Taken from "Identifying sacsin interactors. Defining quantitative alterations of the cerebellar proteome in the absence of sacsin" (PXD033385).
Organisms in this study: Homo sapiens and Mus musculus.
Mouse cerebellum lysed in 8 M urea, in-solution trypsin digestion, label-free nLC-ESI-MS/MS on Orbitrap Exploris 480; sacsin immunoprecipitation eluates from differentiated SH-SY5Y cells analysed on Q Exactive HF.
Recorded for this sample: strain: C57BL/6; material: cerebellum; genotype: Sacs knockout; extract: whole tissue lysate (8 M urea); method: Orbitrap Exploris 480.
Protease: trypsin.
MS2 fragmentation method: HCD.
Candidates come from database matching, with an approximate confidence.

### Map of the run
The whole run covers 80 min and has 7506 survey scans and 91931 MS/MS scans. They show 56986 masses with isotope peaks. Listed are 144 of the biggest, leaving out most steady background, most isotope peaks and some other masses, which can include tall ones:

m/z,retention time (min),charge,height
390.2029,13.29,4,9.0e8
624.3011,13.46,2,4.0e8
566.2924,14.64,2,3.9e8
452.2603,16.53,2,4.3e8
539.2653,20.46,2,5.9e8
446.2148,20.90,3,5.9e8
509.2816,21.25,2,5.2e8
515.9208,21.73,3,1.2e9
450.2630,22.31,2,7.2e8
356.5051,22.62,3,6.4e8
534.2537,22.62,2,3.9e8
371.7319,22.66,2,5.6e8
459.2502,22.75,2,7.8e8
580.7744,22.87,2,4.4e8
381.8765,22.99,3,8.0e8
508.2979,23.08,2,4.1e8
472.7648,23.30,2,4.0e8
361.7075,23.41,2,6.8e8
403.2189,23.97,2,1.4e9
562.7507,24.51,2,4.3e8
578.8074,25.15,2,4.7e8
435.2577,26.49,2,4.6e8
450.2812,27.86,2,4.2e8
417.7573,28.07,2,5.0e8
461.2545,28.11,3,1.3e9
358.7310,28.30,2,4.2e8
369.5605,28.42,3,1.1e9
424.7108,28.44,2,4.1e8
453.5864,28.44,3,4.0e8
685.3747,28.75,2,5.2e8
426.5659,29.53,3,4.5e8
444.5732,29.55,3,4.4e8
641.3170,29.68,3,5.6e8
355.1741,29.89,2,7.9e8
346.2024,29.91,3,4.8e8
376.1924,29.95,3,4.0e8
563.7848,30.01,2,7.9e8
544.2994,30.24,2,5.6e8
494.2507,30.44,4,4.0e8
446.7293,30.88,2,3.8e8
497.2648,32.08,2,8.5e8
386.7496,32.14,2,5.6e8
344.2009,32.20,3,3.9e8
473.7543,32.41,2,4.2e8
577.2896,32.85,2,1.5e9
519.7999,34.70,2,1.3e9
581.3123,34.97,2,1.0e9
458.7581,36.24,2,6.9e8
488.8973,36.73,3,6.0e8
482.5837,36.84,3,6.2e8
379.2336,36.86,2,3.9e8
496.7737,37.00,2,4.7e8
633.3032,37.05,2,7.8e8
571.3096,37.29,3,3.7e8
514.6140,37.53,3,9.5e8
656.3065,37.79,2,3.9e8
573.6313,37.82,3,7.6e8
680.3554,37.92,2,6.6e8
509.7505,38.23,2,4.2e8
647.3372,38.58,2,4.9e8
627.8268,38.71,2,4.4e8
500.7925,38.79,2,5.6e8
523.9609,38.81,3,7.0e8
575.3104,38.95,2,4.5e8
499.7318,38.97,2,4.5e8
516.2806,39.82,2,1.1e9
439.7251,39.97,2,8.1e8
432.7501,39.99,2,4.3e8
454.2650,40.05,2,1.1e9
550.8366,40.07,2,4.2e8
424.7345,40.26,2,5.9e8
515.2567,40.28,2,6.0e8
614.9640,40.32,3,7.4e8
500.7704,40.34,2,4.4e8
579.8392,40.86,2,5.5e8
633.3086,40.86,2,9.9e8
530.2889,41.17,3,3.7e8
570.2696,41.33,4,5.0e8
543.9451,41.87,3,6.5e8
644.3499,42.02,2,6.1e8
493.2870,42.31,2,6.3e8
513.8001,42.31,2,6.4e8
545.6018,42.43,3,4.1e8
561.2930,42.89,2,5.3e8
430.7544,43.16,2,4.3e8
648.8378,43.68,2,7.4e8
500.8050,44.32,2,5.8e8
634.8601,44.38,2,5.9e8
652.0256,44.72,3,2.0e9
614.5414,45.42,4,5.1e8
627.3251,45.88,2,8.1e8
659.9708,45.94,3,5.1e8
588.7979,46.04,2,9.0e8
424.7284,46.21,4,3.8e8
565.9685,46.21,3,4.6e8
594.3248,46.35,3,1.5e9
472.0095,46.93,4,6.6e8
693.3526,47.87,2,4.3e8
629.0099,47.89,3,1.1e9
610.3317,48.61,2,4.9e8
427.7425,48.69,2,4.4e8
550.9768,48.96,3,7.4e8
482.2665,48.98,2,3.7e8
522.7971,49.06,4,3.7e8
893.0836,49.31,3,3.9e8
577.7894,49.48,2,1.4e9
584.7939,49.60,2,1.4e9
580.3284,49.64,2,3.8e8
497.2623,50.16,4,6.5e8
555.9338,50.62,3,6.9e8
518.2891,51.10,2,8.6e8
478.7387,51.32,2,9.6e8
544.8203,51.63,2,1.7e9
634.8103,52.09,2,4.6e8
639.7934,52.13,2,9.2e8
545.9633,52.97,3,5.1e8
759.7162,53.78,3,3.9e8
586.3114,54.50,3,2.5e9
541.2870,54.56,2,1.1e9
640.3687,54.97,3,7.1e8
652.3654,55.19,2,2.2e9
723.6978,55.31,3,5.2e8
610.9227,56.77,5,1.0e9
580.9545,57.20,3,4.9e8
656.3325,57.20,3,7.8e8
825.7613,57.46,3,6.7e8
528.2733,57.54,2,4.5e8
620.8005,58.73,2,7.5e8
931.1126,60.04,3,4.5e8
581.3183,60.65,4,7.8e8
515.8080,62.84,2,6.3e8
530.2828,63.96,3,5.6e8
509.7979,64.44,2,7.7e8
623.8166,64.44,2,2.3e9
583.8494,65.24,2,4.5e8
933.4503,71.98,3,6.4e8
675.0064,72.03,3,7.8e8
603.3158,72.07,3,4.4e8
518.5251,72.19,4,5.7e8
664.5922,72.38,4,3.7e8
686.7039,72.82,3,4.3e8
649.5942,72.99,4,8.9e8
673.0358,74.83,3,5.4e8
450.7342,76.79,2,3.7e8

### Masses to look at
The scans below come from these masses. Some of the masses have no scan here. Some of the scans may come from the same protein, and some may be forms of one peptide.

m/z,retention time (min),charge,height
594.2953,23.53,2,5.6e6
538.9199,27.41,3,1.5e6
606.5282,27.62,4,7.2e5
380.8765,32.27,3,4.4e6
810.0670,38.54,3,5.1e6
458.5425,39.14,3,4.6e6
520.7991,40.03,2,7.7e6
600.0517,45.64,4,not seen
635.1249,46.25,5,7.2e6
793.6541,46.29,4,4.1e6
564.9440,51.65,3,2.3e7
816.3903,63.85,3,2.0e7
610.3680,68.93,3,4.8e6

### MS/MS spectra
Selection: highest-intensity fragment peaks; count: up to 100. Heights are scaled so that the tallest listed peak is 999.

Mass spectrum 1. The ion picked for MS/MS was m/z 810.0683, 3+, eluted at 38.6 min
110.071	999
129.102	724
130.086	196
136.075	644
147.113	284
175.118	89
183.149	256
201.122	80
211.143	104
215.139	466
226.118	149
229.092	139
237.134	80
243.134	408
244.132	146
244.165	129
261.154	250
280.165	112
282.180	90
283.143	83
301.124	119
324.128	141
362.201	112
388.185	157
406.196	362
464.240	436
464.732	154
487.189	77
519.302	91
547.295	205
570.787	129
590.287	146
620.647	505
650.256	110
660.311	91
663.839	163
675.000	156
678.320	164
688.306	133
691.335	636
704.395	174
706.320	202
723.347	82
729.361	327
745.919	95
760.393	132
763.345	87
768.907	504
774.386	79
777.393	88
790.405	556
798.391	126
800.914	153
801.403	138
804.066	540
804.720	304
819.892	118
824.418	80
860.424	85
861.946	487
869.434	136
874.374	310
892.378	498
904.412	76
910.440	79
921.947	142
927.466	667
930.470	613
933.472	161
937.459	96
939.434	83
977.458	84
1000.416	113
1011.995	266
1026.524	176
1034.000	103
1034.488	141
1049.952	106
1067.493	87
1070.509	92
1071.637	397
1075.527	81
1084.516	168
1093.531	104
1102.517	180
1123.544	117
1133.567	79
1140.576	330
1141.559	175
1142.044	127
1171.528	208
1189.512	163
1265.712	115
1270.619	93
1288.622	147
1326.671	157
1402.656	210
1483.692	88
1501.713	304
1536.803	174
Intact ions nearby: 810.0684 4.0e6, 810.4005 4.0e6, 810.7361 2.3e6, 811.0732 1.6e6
Best candidate: EIYYHGEPISVNVHVTNNTNK
Reliability: 0.99
Source protein: Beta-arrestin-1 (Arrb1, Q8BWG8)
Ions assigned:
ion	m/z
H immonium	110.07
y_1-H2O	129.10
y_8	927.47
Y immonium	136.08
y_6	691.34
y_17^2+	930.47
y_7	790.41
parent-H2O^3+	804.07
y_14^2+	768.91
b_7	892.38
y_16^2+	861.95
a_2	215.14
y_8^2+	464.24
b_2	243.13
b_3	406.20
y_10	1140.58
y_19^3+	729.36
b_7-H2O	874.37
b_13	1501.71
y_1	147.11
y_18^2+	1012.00
int(PI-CO)	183.15
y_2	261.15
b_12	1402.66
b_10-H2O	1171.53
b_5	706.32
y_1-NH3	130.09
b_9	1102.52
y_9	1026.52
b_20^2+	1141.56
y_14	1536.80
b_19^2+	1084.52
a_5	678.32
y_12^2+	663.84
y_12	1326.67
b_3-H2O	388.19
y_18^3+	675.00
b_11	1288.62
y_5	590.29
y_2-NH3	244.13
y_17-NH3^2+	921.95
int(HGE)	324.13
int(NN)	229.09
b_15^2+	869.43
b_5-H2O	688.31
y_14-NH3^2+	760.39
y_10^2+	570.79
b_14^2+	819.89
y_10-NH3	1123.54
y_3	362.20
y_19^2+	1093.53
int(PI)	211.14
b_18^2+	1034.00
b_11-H2O	1270.62
b_6	763.35
b_15-H2O^2+	860.42
b_19-H2O^2+	1075.53
int(IS)	201.12
y_15-H2O^2+	824.42
int(VH)	237.13
y_8-NH3	910.44
int(YHGE)	487.19

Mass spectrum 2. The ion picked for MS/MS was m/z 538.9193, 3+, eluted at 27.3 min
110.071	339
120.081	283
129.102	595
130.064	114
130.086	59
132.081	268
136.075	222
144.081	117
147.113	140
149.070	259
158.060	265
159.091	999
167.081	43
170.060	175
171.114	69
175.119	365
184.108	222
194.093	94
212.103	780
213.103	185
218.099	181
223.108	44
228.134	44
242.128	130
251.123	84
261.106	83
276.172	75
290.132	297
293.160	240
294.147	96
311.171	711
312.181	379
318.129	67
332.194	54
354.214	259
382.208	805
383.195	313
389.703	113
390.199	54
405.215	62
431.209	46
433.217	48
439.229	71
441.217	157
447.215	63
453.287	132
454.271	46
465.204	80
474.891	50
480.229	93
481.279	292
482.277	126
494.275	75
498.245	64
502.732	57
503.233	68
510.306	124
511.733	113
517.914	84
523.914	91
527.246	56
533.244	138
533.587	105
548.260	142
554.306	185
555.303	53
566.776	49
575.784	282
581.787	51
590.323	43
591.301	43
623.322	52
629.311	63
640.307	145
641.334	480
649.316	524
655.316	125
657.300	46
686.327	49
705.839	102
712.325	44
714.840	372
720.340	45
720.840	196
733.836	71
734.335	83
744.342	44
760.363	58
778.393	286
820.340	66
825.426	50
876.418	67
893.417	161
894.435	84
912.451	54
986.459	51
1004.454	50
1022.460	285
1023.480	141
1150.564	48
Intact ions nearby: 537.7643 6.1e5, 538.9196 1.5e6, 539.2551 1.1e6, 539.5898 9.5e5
Best candidate: WMFKEDHSLEHR
Reliability: 0.99
Source protein: Gamma-aminobutyric acid receptor-associated protein-like 2 (Gabarapl2, P60521)
Ions assigned:
ion	m/z
W immonium	159.09
y_10^2+	649.32
y_5	641.33
y_2	312.18
y_11^2+	714.84
y_1	175.12
H immonium	110.07
a_2	290.13
y_6	778.39
y_8	1022.46
F immonium	120.08
y_9^2+	575.78
y_4	554.31
y_7	893.42
y_3	441.22
y_10-H2O^2+	640.31
parent-NH3^3+	533.24
y_6^2+	389.70
y_8^2+	511.73
y_11-H2O^2+	705.84
b_3	465.20
y_8-NH3^2+	503.23
b_2	318.13
b_6-NH3	820.34
y_7^2+	447.22
int(FKE)	405.22
y_8-H2O^2+	502.73
y_5-H2O	623.32
y_8-H2O	1004.45
y_9-H2O^2+	566.78
y_9	1150.56
y_10^3+	433.22

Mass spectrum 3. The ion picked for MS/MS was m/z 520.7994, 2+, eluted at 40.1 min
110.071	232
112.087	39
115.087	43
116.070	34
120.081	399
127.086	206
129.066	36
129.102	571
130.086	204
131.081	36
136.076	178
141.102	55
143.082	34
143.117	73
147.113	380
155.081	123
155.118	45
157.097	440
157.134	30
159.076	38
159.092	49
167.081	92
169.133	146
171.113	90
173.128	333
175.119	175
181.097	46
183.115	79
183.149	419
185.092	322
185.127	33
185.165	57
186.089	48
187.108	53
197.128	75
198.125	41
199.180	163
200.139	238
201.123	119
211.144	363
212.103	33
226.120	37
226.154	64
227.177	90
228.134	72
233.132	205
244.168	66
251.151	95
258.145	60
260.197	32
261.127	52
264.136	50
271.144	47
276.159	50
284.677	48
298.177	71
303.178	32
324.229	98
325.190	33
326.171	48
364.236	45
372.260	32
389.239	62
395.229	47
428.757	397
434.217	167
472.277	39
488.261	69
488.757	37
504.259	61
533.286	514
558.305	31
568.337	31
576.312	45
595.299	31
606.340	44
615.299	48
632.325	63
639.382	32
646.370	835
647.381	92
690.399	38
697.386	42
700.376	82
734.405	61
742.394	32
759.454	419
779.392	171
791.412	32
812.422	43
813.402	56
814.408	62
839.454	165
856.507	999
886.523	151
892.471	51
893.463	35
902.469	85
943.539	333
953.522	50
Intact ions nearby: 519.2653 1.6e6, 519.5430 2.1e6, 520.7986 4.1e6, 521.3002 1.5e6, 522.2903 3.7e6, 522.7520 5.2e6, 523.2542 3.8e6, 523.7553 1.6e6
Best candidate: PSPLIVMQR
Reliability: 0.99
Source protein: Mitochondrial fission regulator 1-like (Mtfr1l, Q9CWE0)
Ions assigned:
ion	m/z
y_7	856.51
y_5	646.37
y_4	533.29
a_2	157.10
y_6	759.45
y_7^2+	428.76
y_8	943.54
b_2	185.09
y_1	175.12
y_3	434.22
int(PLI)	324.23
b_2-H2O	167.08
int(SPL)	298.18
b_3-H2O	264.14
b_4	395.23
y_8^2+	472.28
R-NH3 immonium	112.09
y_2	303.18

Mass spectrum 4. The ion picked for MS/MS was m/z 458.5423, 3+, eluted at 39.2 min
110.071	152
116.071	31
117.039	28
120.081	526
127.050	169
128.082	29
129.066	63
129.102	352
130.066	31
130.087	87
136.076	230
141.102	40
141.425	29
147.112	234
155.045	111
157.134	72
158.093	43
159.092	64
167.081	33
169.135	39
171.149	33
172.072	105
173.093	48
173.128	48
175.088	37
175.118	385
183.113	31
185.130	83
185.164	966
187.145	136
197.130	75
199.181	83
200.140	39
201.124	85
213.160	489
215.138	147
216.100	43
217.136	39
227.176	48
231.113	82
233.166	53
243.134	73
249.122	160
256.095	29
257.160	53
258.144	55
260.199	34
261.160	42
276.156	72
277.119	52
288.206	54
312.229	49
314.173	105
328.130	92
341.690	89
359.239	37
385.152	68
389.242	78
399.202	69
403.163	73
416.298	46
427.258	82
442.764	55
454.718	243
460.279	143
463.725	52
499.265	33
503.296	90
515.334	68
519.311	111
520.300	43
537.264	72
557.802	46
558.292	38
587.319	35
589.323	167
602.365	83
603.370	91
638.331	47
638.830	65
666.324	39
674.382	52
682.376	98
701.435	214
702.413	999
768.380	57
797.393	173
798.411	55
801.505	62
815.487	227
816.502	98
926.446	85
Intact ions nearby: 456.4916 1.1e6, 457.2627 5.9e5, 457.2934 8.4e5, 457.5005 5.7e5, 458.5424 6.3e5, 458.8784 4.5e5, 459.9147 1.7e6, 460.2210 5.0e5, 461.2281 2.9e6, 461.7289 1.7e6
Best candidate: GNEFEDYCLKR
Reliability: 0.99
Source protein: Probable ATP-dependent RNA helicase DDX6 (Ddx6, P54823)
Ions assigned:
ion	m/z
F immonium	120.08
y_1	175.12
y_7-H2O^2+	454.72
Y immonium	136.08
y_6	797.39
y_4	519.31
b_2-NH3	155.05
b_2	172.07
y_5	682.38
y_5^2+	341.69
y_7	926.45
y_8^2+	537.26
y_6^2+	399.20
y_7^2+	463.73
y_3	416.30
y_1-NH3	158.09
y_3-NH3^2+	200.14

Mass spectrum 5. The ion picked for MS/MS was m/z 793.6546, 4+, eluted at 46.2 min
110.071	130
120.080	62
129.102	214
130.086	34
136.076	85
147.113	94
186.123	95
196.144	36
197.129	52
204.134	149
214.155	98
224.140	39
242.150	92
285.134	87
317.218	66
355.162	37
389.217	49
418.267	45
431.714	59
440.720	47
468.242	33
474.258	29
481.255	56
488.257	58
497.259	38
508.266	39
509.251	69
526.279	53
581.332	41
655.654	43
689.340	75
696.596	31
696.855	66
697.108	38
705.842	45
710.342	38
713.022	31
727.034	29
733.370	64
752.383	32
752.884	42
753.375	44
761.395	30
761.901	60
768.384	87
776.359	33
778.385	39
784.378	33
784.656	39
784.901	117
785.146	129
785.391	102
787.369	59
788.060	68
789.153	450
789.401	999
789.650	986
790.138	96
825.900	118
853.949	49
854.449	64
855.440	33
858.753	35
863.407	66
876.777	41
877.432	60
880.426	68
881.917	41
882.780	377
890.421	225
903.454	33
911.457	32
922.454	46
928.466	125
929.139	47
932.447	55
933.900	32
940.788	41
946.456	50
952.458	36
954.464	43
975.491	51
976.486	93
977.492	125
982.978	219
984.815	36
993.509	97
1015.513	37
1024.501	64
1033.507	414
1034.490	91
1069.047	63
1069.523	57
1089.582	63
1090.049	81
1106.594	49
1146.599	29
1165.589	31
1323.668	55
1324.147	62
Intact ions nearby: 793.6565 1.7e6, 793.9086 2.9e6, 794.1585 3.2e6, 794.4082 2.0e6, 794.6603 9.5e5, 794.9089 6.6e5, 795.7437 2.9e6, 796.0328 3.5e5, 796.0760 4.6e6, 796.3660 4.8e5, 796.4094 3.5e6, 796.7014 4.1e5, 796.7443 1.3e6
Best candidate: QLFHPEQLITGKEDAANNYARGHYTIGK
Reliability: 0.99
Source protein: Tubulin alpha-1B chain (Tuba1b, P05213) (or a close relative)
Ions assigned:
ion	m/z
parent-NH3^4+	789.40
parent-NH3^4+ 13C	789.65
parent-H2O^4+	789.15
y_19^2+	1033.51
y_24^3+	882.78
y_16^2+	890.42
y_18^2+	982.98
y_1-H2O	129.10
y_2	204.13
H immonium	110.07
y_25^3+	928.47
y_26^3+	977.49
y_15^2+	825.90
a_2	214.16
b_8	993.51
y_2-H2O	186.12
y_1	147.11
b_8-NH3	976.49
b_2	242.15
y_14^2+	768.38
int(FH)	285.13
Y immonium	136.08
y_20^2+	1090.05
y_19^3+	689.34
b_4-NH3	509.25
b_7	880.43
b_7-NH3	863.41
y_3	317.22
b_15^2+	854.45
y_26^4+	733.37
y_19-H2O^2+	1024.50
b_9-NH3	1089.58
F immonium	120.08
b_7-H2O^2+	431.71
b_8-H2O^2+	488.26
y_24^2+	1323.67
b_4	526.28
b_8-H2O	975.49
b_9	1106.59
b_3	389.22
b_7^2+	440.72
y_4	418.27
y_17^2+	954.46
y_18^3+	655.65
b_13-NH3^2+	752.88
y_5	581.33
y_16-NH3^2+	881.92
b_4-H2O	508.27
b_2-H2O	224.14
b_8^2+	497.26
int(PEQ)	355.16
b_25^3+	952.46
y_1-NH3	130.09
int(PEQL)	468.24
b_6	752.38
y_10	1165.59
b_13^2+	761.40
y_21^2+	1146.60
y_20^3+	727.03

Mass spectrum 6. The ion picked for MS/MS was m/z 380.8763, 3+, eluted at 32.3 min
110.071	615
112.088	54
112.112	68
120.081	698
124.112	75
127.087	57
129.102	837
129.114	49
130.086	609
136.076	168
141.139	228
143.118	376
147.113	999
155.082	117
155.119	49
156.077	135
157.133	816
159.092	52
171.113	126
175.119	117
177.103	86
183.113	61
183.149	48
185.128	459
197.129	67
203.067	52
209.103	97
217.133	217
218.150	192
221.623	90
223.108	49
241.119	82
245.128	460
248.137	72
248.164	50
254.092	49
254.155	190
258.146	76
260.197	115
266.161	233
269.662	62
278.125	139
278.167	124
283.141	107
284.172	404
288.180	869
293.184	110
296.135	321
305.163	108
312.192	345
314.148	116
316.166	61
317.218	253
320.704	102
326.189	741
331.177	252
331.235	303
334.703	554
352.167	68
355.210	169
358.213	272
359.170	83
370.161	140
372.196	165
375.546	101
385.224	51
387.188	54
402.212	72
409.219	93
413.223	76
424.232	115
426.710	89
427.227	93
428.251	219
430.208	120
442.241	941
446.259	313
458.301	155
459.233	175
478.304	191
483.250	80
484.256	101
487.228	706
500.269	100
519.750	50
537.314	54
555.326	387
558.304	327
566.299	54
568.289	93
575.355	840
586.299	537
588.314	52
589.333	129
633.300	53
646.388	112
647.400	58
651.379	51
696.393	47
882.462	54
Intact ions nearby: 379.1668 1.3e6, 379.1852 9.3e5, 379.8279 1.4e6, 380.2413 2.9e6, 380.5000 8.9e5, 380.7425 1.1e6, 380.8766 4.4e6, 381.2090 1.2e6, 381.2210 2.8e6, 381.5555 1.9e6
Best candidate: GFT[-18.0106]AAGVLSAHK
Reliability: 0.80
Other candidates: anything else, 0.20
Source protein: Pyrroline-5-carboxylate reductase 2 (Pycr2, Q922Q4), if the peptide is right
Ions assigned:
ion	m/z
y_1	147.11
y_4	442.24
y_1-H2O	129.10
b_6	487.23
F immonium	120.08
H immonium	110.07
y_1-NH3	130.09
b_7	586.30
y_2	284.17
y_5	555.33
a_7	558.30
int(SAH)	296.14
a_4	331.18
y_2-H2O	266.16
a_6	459.23
y_3	355.21
int(SAH-H2O)	278.13
y_5^2+	278.17
b_5	430.21
y_4-H2O	424.23
int(T[-18.0106]AAG)	283.14
int(LSAH)	409.22
b_7-H2O	568.29
y_4^2+	221.62
a_2	177.10
b_4	359.17
a_5	402.21
y_5-H2O	537.31

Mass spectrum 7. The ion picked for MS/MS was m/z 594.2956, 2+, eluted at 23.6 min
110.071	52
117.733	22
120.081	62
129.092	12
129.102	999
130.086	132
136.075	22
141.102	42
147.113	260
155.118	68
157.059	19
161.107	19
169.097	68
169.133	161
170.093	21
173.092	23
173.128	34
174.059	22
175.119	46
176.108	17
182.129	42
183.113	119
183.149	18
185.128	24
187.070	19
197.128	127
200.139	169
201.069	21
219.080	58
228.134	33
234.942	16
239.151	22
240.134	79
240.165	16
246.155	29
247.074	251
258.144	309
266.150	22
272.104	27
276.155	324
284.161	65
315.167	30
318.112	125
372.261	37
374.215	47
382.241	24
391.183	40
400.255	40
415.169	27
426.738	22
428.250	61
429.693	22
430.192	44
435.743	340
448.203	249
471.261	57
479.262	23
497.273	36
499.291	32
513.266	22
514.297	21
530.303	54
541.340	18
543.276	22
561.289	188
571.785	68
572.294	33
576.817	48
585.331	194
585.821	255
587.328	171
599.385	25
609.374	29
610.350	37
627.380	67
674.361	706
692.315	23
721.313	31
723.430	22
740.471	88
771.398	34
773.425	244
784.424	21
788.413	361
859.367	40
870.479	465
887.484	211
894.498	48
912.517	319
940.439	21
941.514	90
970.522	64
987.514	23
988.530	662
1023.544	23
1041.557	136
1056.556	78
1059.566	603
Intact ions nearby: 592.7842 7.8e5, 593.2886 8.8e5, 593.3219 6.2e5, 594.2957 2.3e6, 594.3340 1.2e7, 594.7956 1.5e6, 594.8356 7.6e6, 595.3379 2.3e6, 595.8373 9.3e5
Best candidate: MDAPVSGGVGAAR
Reliability: 0.99
Source protein: 3-hydroxyisobutyrate dehydrogenase, mitochondrial (Hibadh, Q99L13)
Ions assigned:
ion	m/z
y_8	674.36
y_10	870.48
y_10^2+	435.74
b_2	247.07
y_9	773.43
y_7	587.33
b_3	318.11
y_11	941.51
int(PVS)	284.16
a_2	219.08
y_11^2+	471.26
y_6	530.30
y_4	374.22
y_1	175.12
int(PVSGGV)	497.27
int(VGA)	228.13
y_2	246.16
b_4	415.17
int(PVS-H2O)	266.15
y_10-H2O^2+	426.74

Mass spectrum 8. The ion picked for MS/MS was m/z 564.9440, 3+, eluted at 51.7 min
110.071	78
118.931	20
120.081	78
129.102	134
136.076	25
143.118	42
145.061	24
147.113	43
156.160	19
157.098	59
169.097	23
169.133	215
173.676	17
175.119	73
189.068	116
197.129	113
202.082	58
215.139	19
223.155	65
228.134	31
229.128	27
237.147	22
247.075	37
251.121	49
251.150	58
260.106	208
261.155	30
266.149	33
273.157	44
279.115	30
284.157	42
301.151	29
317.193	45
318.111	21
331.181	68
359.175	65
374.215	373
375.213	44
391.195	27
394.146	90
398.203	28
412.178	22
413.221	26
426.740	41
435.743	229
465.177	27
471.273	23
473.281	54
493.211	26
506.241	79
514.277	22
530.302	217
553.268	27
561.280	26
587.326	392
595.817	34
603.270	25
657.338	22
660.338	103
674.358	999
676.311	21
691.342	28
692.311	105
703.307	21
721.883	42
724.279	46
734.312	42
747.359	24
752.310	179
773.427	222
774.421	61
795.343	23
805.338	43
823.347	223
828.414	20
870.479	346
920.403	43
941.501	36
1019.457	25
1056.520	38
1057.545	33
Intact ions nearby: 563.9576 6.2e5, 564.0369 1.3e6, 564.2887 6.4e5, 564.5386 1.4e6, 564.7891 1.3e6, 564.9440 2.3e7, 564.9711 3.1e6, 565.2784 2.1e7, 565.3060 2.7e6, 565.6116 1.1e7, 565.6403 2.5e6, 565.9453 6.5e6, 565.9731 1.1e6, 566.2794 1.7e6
Compared with scan 7, this peptide measures about 505.23 Da heavier. The peaks in common include that scan's y_1, y_4, y_6, y_7, y_8, y_9, y_10 and y_10^2+. Moved by the same mass: scan 7's b_2 to 752.31 (b_7 here), b_3 to 823.35 (b_8 here), b_4 to 920.40 (b_9 here).
Best candidate: MGAVFMDAPVSGGVGAAR
Reliability: 0.99
Source protein: 3-hydroxyisobutyrate dehydrogenase, mitochondrial (Hibadh, Q99L13)
Ions assigned:
ion	m/z
y_8	674.36
y_7	587.33
y_4	374.22
y_10	870.48
y_10^2+	435.74
b_8	823.35
y_9	773.43
y_6	530.30
int(PV-CO)	169.13
b_3	260.11
b_7	752.31
int(GV-CO)	129.10
b_2	189.07
int(PV)	197.13
int(FMD)	394.15
b_5	506.24
F immonium	120.08
y_1	175.12
a_4	331.18
b_4	359.18
int(GV)	157.10
int(SGG)	202.08
y_5	473.28
int(FM-CO)	251.12
y_3	317.19
b_8-H2O	805.34
b_9	920.40
y_10-H2O^2+	426.74
int(MD)	247.08
int(GAV)	228.13
int(FM)	279.12
int(VSGG)	301.15
int(PVSGG)	398.20
y_2-NH3	229.13
int(FMDA)	465.18
int(VFMD)	493.21
int(SG)	145.06
int(AP)	169.10
y_5^2+	237.15
y_8-NH3	657.34
int(MDA)	318.11

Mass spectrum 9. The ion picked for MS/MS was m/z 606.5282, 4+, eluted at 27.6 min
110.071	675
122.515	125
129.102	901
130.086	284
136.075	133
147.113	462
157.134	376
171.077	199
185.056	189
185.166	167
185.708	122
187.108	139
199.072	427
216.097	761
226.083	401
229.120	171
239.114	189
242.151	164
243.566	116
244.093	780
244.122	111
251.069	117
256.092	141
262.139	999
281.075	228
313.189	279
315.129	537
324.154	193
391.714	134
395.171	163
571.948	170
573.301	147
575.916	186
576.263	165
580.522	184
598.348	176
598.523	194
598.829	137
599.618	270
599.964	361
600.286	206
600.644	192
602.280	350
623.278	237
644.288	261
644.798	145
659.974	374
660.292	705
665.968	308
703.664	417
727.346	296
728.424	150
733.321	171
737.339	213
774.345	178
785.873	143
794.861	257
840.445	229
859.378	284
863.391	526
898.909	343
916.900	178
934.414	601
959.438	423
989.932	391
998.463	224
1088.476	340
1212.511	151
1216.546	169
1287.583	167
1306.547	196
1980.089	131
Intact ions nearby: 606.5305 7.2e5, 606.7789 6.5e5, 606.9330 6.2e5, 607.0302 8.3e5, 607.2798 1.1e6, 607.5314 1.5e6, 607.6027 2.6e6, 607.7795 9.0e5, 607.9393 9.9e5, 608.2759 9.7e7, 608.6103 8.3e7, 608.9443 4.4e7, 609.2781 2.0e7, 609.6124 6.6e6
Best candidate: NEAIQAAHDSVAQEGQC[+57.0215]RVD[-18.0106]DK
Reliability: 0.80
Other candidates: anything else, 0.20
Source protein: Ubiquitin carboxyl-terminal hydrolase isozyme L1 (Uchl1, Q9R0P9), if the peptide is right
Ions assigned:
ion	m/z
y_2	262.14
y_1-H2O	129.10
b_2	244.09
a_2	216.10
H immonium	110.07
y_17^2+	934.41
b_3	315.13
y_15^2+	863.39
y_1	147.11
y_8	959.44
y_19^3+	703.66
b_2-H2O	226.08
y_18-NH3^2+	989.93
parent-NH3^4+	602.28
y_16^2+	898.91
y_9	1088.48
y_18^3+	665.97
y_20^3+	727.35
y_1-NH3	130.09
int(AIQ)	313.19
y_11^2+	644.29
y_14^2+	794.86
y_17^3+	623.28
y_18^2+	998.46
y_13^2+	737.34
y_3-H2O^2+	171.08
y_15^3+	575.92
y_6	774.35
y_10	1216.55
y_11	1287.58
int(IQ)	242.15
int(SV)	187.11

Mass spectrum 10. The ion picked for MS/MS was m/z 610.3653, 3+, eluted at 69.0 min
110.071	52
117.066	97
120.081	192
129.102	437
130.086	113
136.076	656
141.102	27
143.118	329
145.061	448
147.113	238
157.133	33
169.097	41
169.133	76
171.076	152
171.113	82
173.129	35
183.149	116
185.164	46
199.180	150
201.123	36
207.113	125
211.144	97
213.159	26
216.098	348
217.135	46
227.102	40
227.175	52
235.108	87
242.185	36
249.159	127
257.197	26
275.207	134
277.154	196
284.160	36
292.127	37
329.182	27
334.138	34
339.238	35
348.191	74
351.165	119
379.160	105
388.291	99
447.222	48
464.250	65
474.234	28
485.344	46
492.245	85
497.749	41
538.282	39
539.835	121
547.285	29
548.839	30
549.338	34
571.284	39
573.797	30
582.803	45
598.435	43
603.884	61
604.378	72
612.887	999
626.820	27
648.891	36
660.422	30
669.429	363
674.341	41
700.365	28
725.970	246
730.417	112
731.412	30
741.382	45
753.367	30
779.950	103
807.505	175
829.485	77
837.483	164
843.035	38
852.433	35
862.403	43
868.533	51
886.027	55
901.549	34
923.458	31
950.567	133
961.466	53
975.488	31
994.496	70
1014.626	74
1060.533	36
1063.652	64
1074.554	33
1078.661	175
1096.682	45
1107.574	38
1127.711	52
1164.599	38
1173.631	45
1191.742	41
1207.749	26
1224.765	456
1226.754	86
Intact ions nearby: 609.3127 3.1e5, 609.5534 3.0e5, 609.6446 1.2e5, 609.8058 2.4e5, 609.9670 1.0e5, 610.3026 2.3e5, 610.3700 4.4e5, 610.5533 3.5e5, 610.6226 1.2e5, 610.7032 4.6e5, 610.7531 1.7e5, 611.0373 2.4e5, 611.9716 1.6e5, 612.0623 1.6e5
Best candidate: SGAYLIPLLERLDLKK
Reliability: 0.99
Source protein: Probable ATP-dependent RNA helicase DDX6 (Ddx6, P54823)
Ions assigned:
ion	m/z
y_10^2+	612.89
Y immonium	136.08
y_10	1224.77
b_2	145.06
y_1-H2O	129.10
y_11^2+	669.43
b_3	216.10
y_12^2+	725.97
y_1	147.11
int(YL)	277.15
y_13^2+	807.51
int(LI-CO)	199.18
y_2	275.21
int(YL-CO)	249.16
int(AY-CO)	207.11
a_4	351.17
int(IP-CO)	183.15
y_1-NH3	130.09
b_4	379.16
y_3	388.29
a_2	117.07
int(IP)	211.14
int(AY)	235.11
b_5	492.25
y_8	1014.63
int(AYL)	348.19
y_10-NH3^2+	604.38
a_5	464.25
y_10-H2O^2+	603.88
y_9	1127.71
int(LI)	227.18
int(GAY)	292.13
int(LK)	242.19
y_7	901.55
y_11-H2O^2+	660.42
b_5-H2O	474.23
y_2-H2O	257.20
y_10-NH3	1207.75

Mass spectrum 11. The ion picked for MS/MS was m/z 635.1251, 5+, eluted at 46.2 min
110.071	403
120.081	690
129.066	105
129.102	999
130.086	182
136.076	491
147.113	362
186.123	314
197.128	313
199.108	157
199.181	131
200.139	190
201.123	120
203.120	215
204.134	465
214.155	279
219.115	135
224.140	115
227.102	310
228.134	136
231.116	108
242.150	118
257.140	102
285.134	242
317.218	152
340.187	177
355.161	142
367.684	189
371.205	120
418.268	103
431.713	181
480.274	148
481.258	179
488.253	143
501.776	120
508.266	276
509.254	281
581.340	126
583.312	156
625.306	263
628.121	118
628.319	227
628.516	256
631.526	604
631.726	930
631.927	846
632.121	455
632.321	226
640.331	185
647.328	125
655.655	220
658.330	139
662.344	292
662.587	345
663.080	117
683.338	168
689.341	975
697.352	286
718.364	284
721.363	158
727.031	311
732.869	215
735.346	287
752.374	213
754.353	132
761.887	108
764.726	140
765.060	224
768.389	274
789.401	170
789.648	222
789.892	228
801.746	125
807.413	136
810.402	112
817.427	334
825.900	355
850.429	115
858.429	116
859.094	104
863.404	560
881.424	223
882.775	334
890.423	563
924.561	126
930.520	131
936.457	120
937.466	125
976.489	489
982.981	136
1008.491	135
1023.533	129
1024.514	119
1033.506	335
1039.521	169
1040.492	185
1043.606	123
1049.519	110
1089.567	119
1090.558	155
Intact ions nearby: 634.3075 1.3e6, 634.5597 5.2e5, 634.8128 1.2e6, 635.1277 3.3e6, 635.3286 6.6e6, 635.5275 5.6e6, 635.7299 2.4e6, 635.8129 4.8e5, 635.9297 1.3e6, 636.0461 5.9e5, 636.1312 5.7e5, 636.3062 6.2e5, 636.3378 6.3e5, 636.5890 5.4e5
The same neutral mass as scan 5, in a different charge state and at about the same time. The peaks in common include scan 5's y_15^2+, y_16^2+, y_18^2+, y_18^3+, y_19^2+, y_19^3+, y_20^3+ and y_24^3+.
Best candidate: QLFHPEQLITGKEDAANNYARGHYTIGK
Reliability: 0.99
Source protein: Tubulin alpha-1B chain (Tuba1b, P05213) (or a close relative)
Ions assigned:
ion	m/z
y_1-H2O	129.10
y_19^3+	689.34
parent-NH3^5+	631.73
parent-NH3^5+ 13C	631.93
F immonium	120.08
parent-H2O^5+	631.53
y_16^2+	890.42
b_7-NH3	863.40
Y immonium	136.08
b_8-NH3	976.49
y_2	204.13
H immonium	110.07
y_1	147.11
y_15^2+	825.90
y_19^2+	1033.51
y_24^3+	882.78
y_2-H2O	186.12
y_20^3+	727.03
int(PE)	227.10
b_6-NH3	735.35
y_12^2+	697.35
b_4-NH3	509.25
a_2	214.16
b_4-H2O	508.27
y_14^2+	768.39
int(FH)	285.13
y_21^3+ 13C	765.06
y_16-H2O^2+	881.42
y_18^3+	655.66
y_13^2+	732.87
b_6	752.37
b_6-H2O^2+	367.68
y_11^2+	640.33
y_1-NH3	130.09
b_7-H2O^2+	431.71
int(PE-CO)	199.11
y_10^2+	583.31
y_3	317.22
b_8-H2O^2+	488.25
int(PEQ)	355.16
y_21^3+	764.73
y_18^2+	982.98
y_22^3+	807.41
y_9^2+	501.78
y_4-NH3^2+	201.12
b_3-H2O	371.21
y_19-H2O^2+	1024.51
b_9-NH3	1089.57
b_2	242.15
y_23^3+	850.43
b_2-H2O	224.14
b_14-NH3^2+	810.40
y_4	418.27
int(FH-CO)	257.14

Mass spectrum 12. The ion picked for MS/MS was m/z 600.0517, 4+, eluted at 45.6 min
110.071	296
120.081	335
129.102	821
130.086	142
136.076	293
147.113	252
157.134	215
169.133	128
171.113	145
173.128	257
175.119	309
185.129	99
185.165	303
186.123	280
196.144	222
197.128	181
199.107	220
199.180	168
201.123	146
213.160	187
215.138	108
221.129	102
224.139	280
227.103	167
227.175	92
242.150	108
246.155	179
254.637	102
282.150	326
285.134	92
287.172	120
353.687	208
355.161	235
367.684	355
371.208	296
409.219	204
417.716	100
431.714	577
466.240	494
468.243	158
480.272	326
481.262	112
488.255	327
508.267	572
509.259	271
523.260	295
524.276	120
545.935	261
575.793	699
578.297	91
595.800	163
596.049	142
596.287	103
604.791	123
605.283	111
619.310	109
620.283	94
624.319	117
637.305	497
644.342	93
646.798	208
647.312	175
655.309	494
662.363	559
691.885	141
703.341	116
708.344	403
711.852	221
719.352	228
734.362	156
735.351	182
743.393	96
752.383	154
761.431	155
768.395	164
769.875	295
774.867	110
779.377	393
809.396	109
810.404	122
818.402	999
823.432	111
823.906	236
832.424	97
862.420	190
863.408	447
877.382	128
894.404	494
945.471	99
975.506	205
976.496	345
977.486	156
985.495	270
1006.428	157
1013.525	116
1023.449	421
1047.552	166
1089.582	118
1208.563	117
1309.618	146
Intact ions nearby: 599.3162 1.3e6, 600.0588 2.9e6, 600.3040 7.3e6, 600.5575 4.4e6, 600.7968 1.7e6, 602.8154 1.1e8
Best candidate: QLFHPE[-18.0106]QLITGKEDAANNYAR
Reliability: 0.50
Other candidates: anything else, 0.50
Source protein: Tubulin alpha-1B chain (Tuba1b, P05213) (or a close relative), if the peptide is right
Ions assigned:
ion	m/z
b_7^2+	431.71
b_4-H2O	508.27
y_5	637.31
y_8	894.40
y_12^2+	655.31
y_9	1023.45
y_6	708.34
y_7	779.38
b_6^2+	367.68
F immonium	120.08
b_8^2+	488.26
y_1	175.12
H immonium	110.07
b_3-H2O	371.21
y_4	523.26
Y immonium	136.08
int(GK)	186.12
b_2-H2O	224.14
y_15-NH3^2+	823.91
y_19^3+	719.35
y_13^2+	711.85
y_12-NH3^2+	646.80
b_8	975.51
y_3	409.22
b_7	862.42
int(IT-H2O)	197.13
y_2	246.16
int(LI-CO)	199.18
y_14^2+	768.40
parent-NH3^4+	595.80
y_9-NH3	1006.43
b_6	734.36
y_12	1309.62
parent-NH3^4+ 13C	596.05
y_8-NH3	877.38
y_11^2+	604.79
int(TGK)	287.17
y_11	1208.56
y_13-NH3^2+	703.34
b_2	242.15
int(IT)	215.14
b_4-H2O^2+	254.64
y_15^2+	832.42
b_13-H2O^2+	743.39
y_5-NH3	620.28
int(LI)	227.18
int(FH)	285.13

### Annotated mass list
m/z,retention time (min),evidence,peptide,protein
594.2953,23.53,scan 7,MDAPVSGGVGAAR,Hibadh
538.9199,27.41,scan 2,WMFKEDHSLEHR,Gabarapl2
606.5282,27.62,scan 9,NEAIQAAHDSVAQEGQC[+57.0215]RVD[-18.0106]DK (uncertain),"Uchl1, if the peptide is right"
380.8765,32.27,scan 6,GFT[-18.0106]AAGVLSAHK (uncertain),"Pycr2, if the peptide is right"
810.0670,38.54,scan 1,EIYYHGEPISVNVHVTNNTNK,Arrb1
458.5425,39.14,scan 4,GNEFEDYCLKR,Ddx6
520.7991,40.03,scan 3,PSPLIVMQR,Mtfr1l
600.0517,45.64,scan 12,QLFHPE[-18.0106]QLITGKEDAANNYAR (uncertain),"Tuba1b (or a close relative), if the peptide is right"
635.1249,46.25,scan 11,QLFHPEQLITGKEDAANNYARGHYTIGK,Tuba1b (or a close relative)
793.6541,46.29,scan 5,QLFHPEQLITGKEDAANNYARGHYTIGK,Tuba1b (or a close relative)
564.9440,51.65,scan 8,MGAVFMDAPVSGGVGAAR,Hibadh
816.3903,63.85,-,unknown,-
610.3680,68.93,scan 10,SGAYLIPLLERLDLKK,Ddx6

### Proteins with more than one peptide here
- Scans 4 and 10: 2 peptides of Probable ATP-dependent RNA helicase DDX6 (Ddx6, P54823). These scans cover residues 95-105 and 147-162 of its 483 residues.
- Scans 7 and 8: 2 peptides of 3-hydroxyisobutyrate dehydrogenase, mitochondrial (Hibadh, Q99L13). These scans cover residues 149-166 of its 335 residues.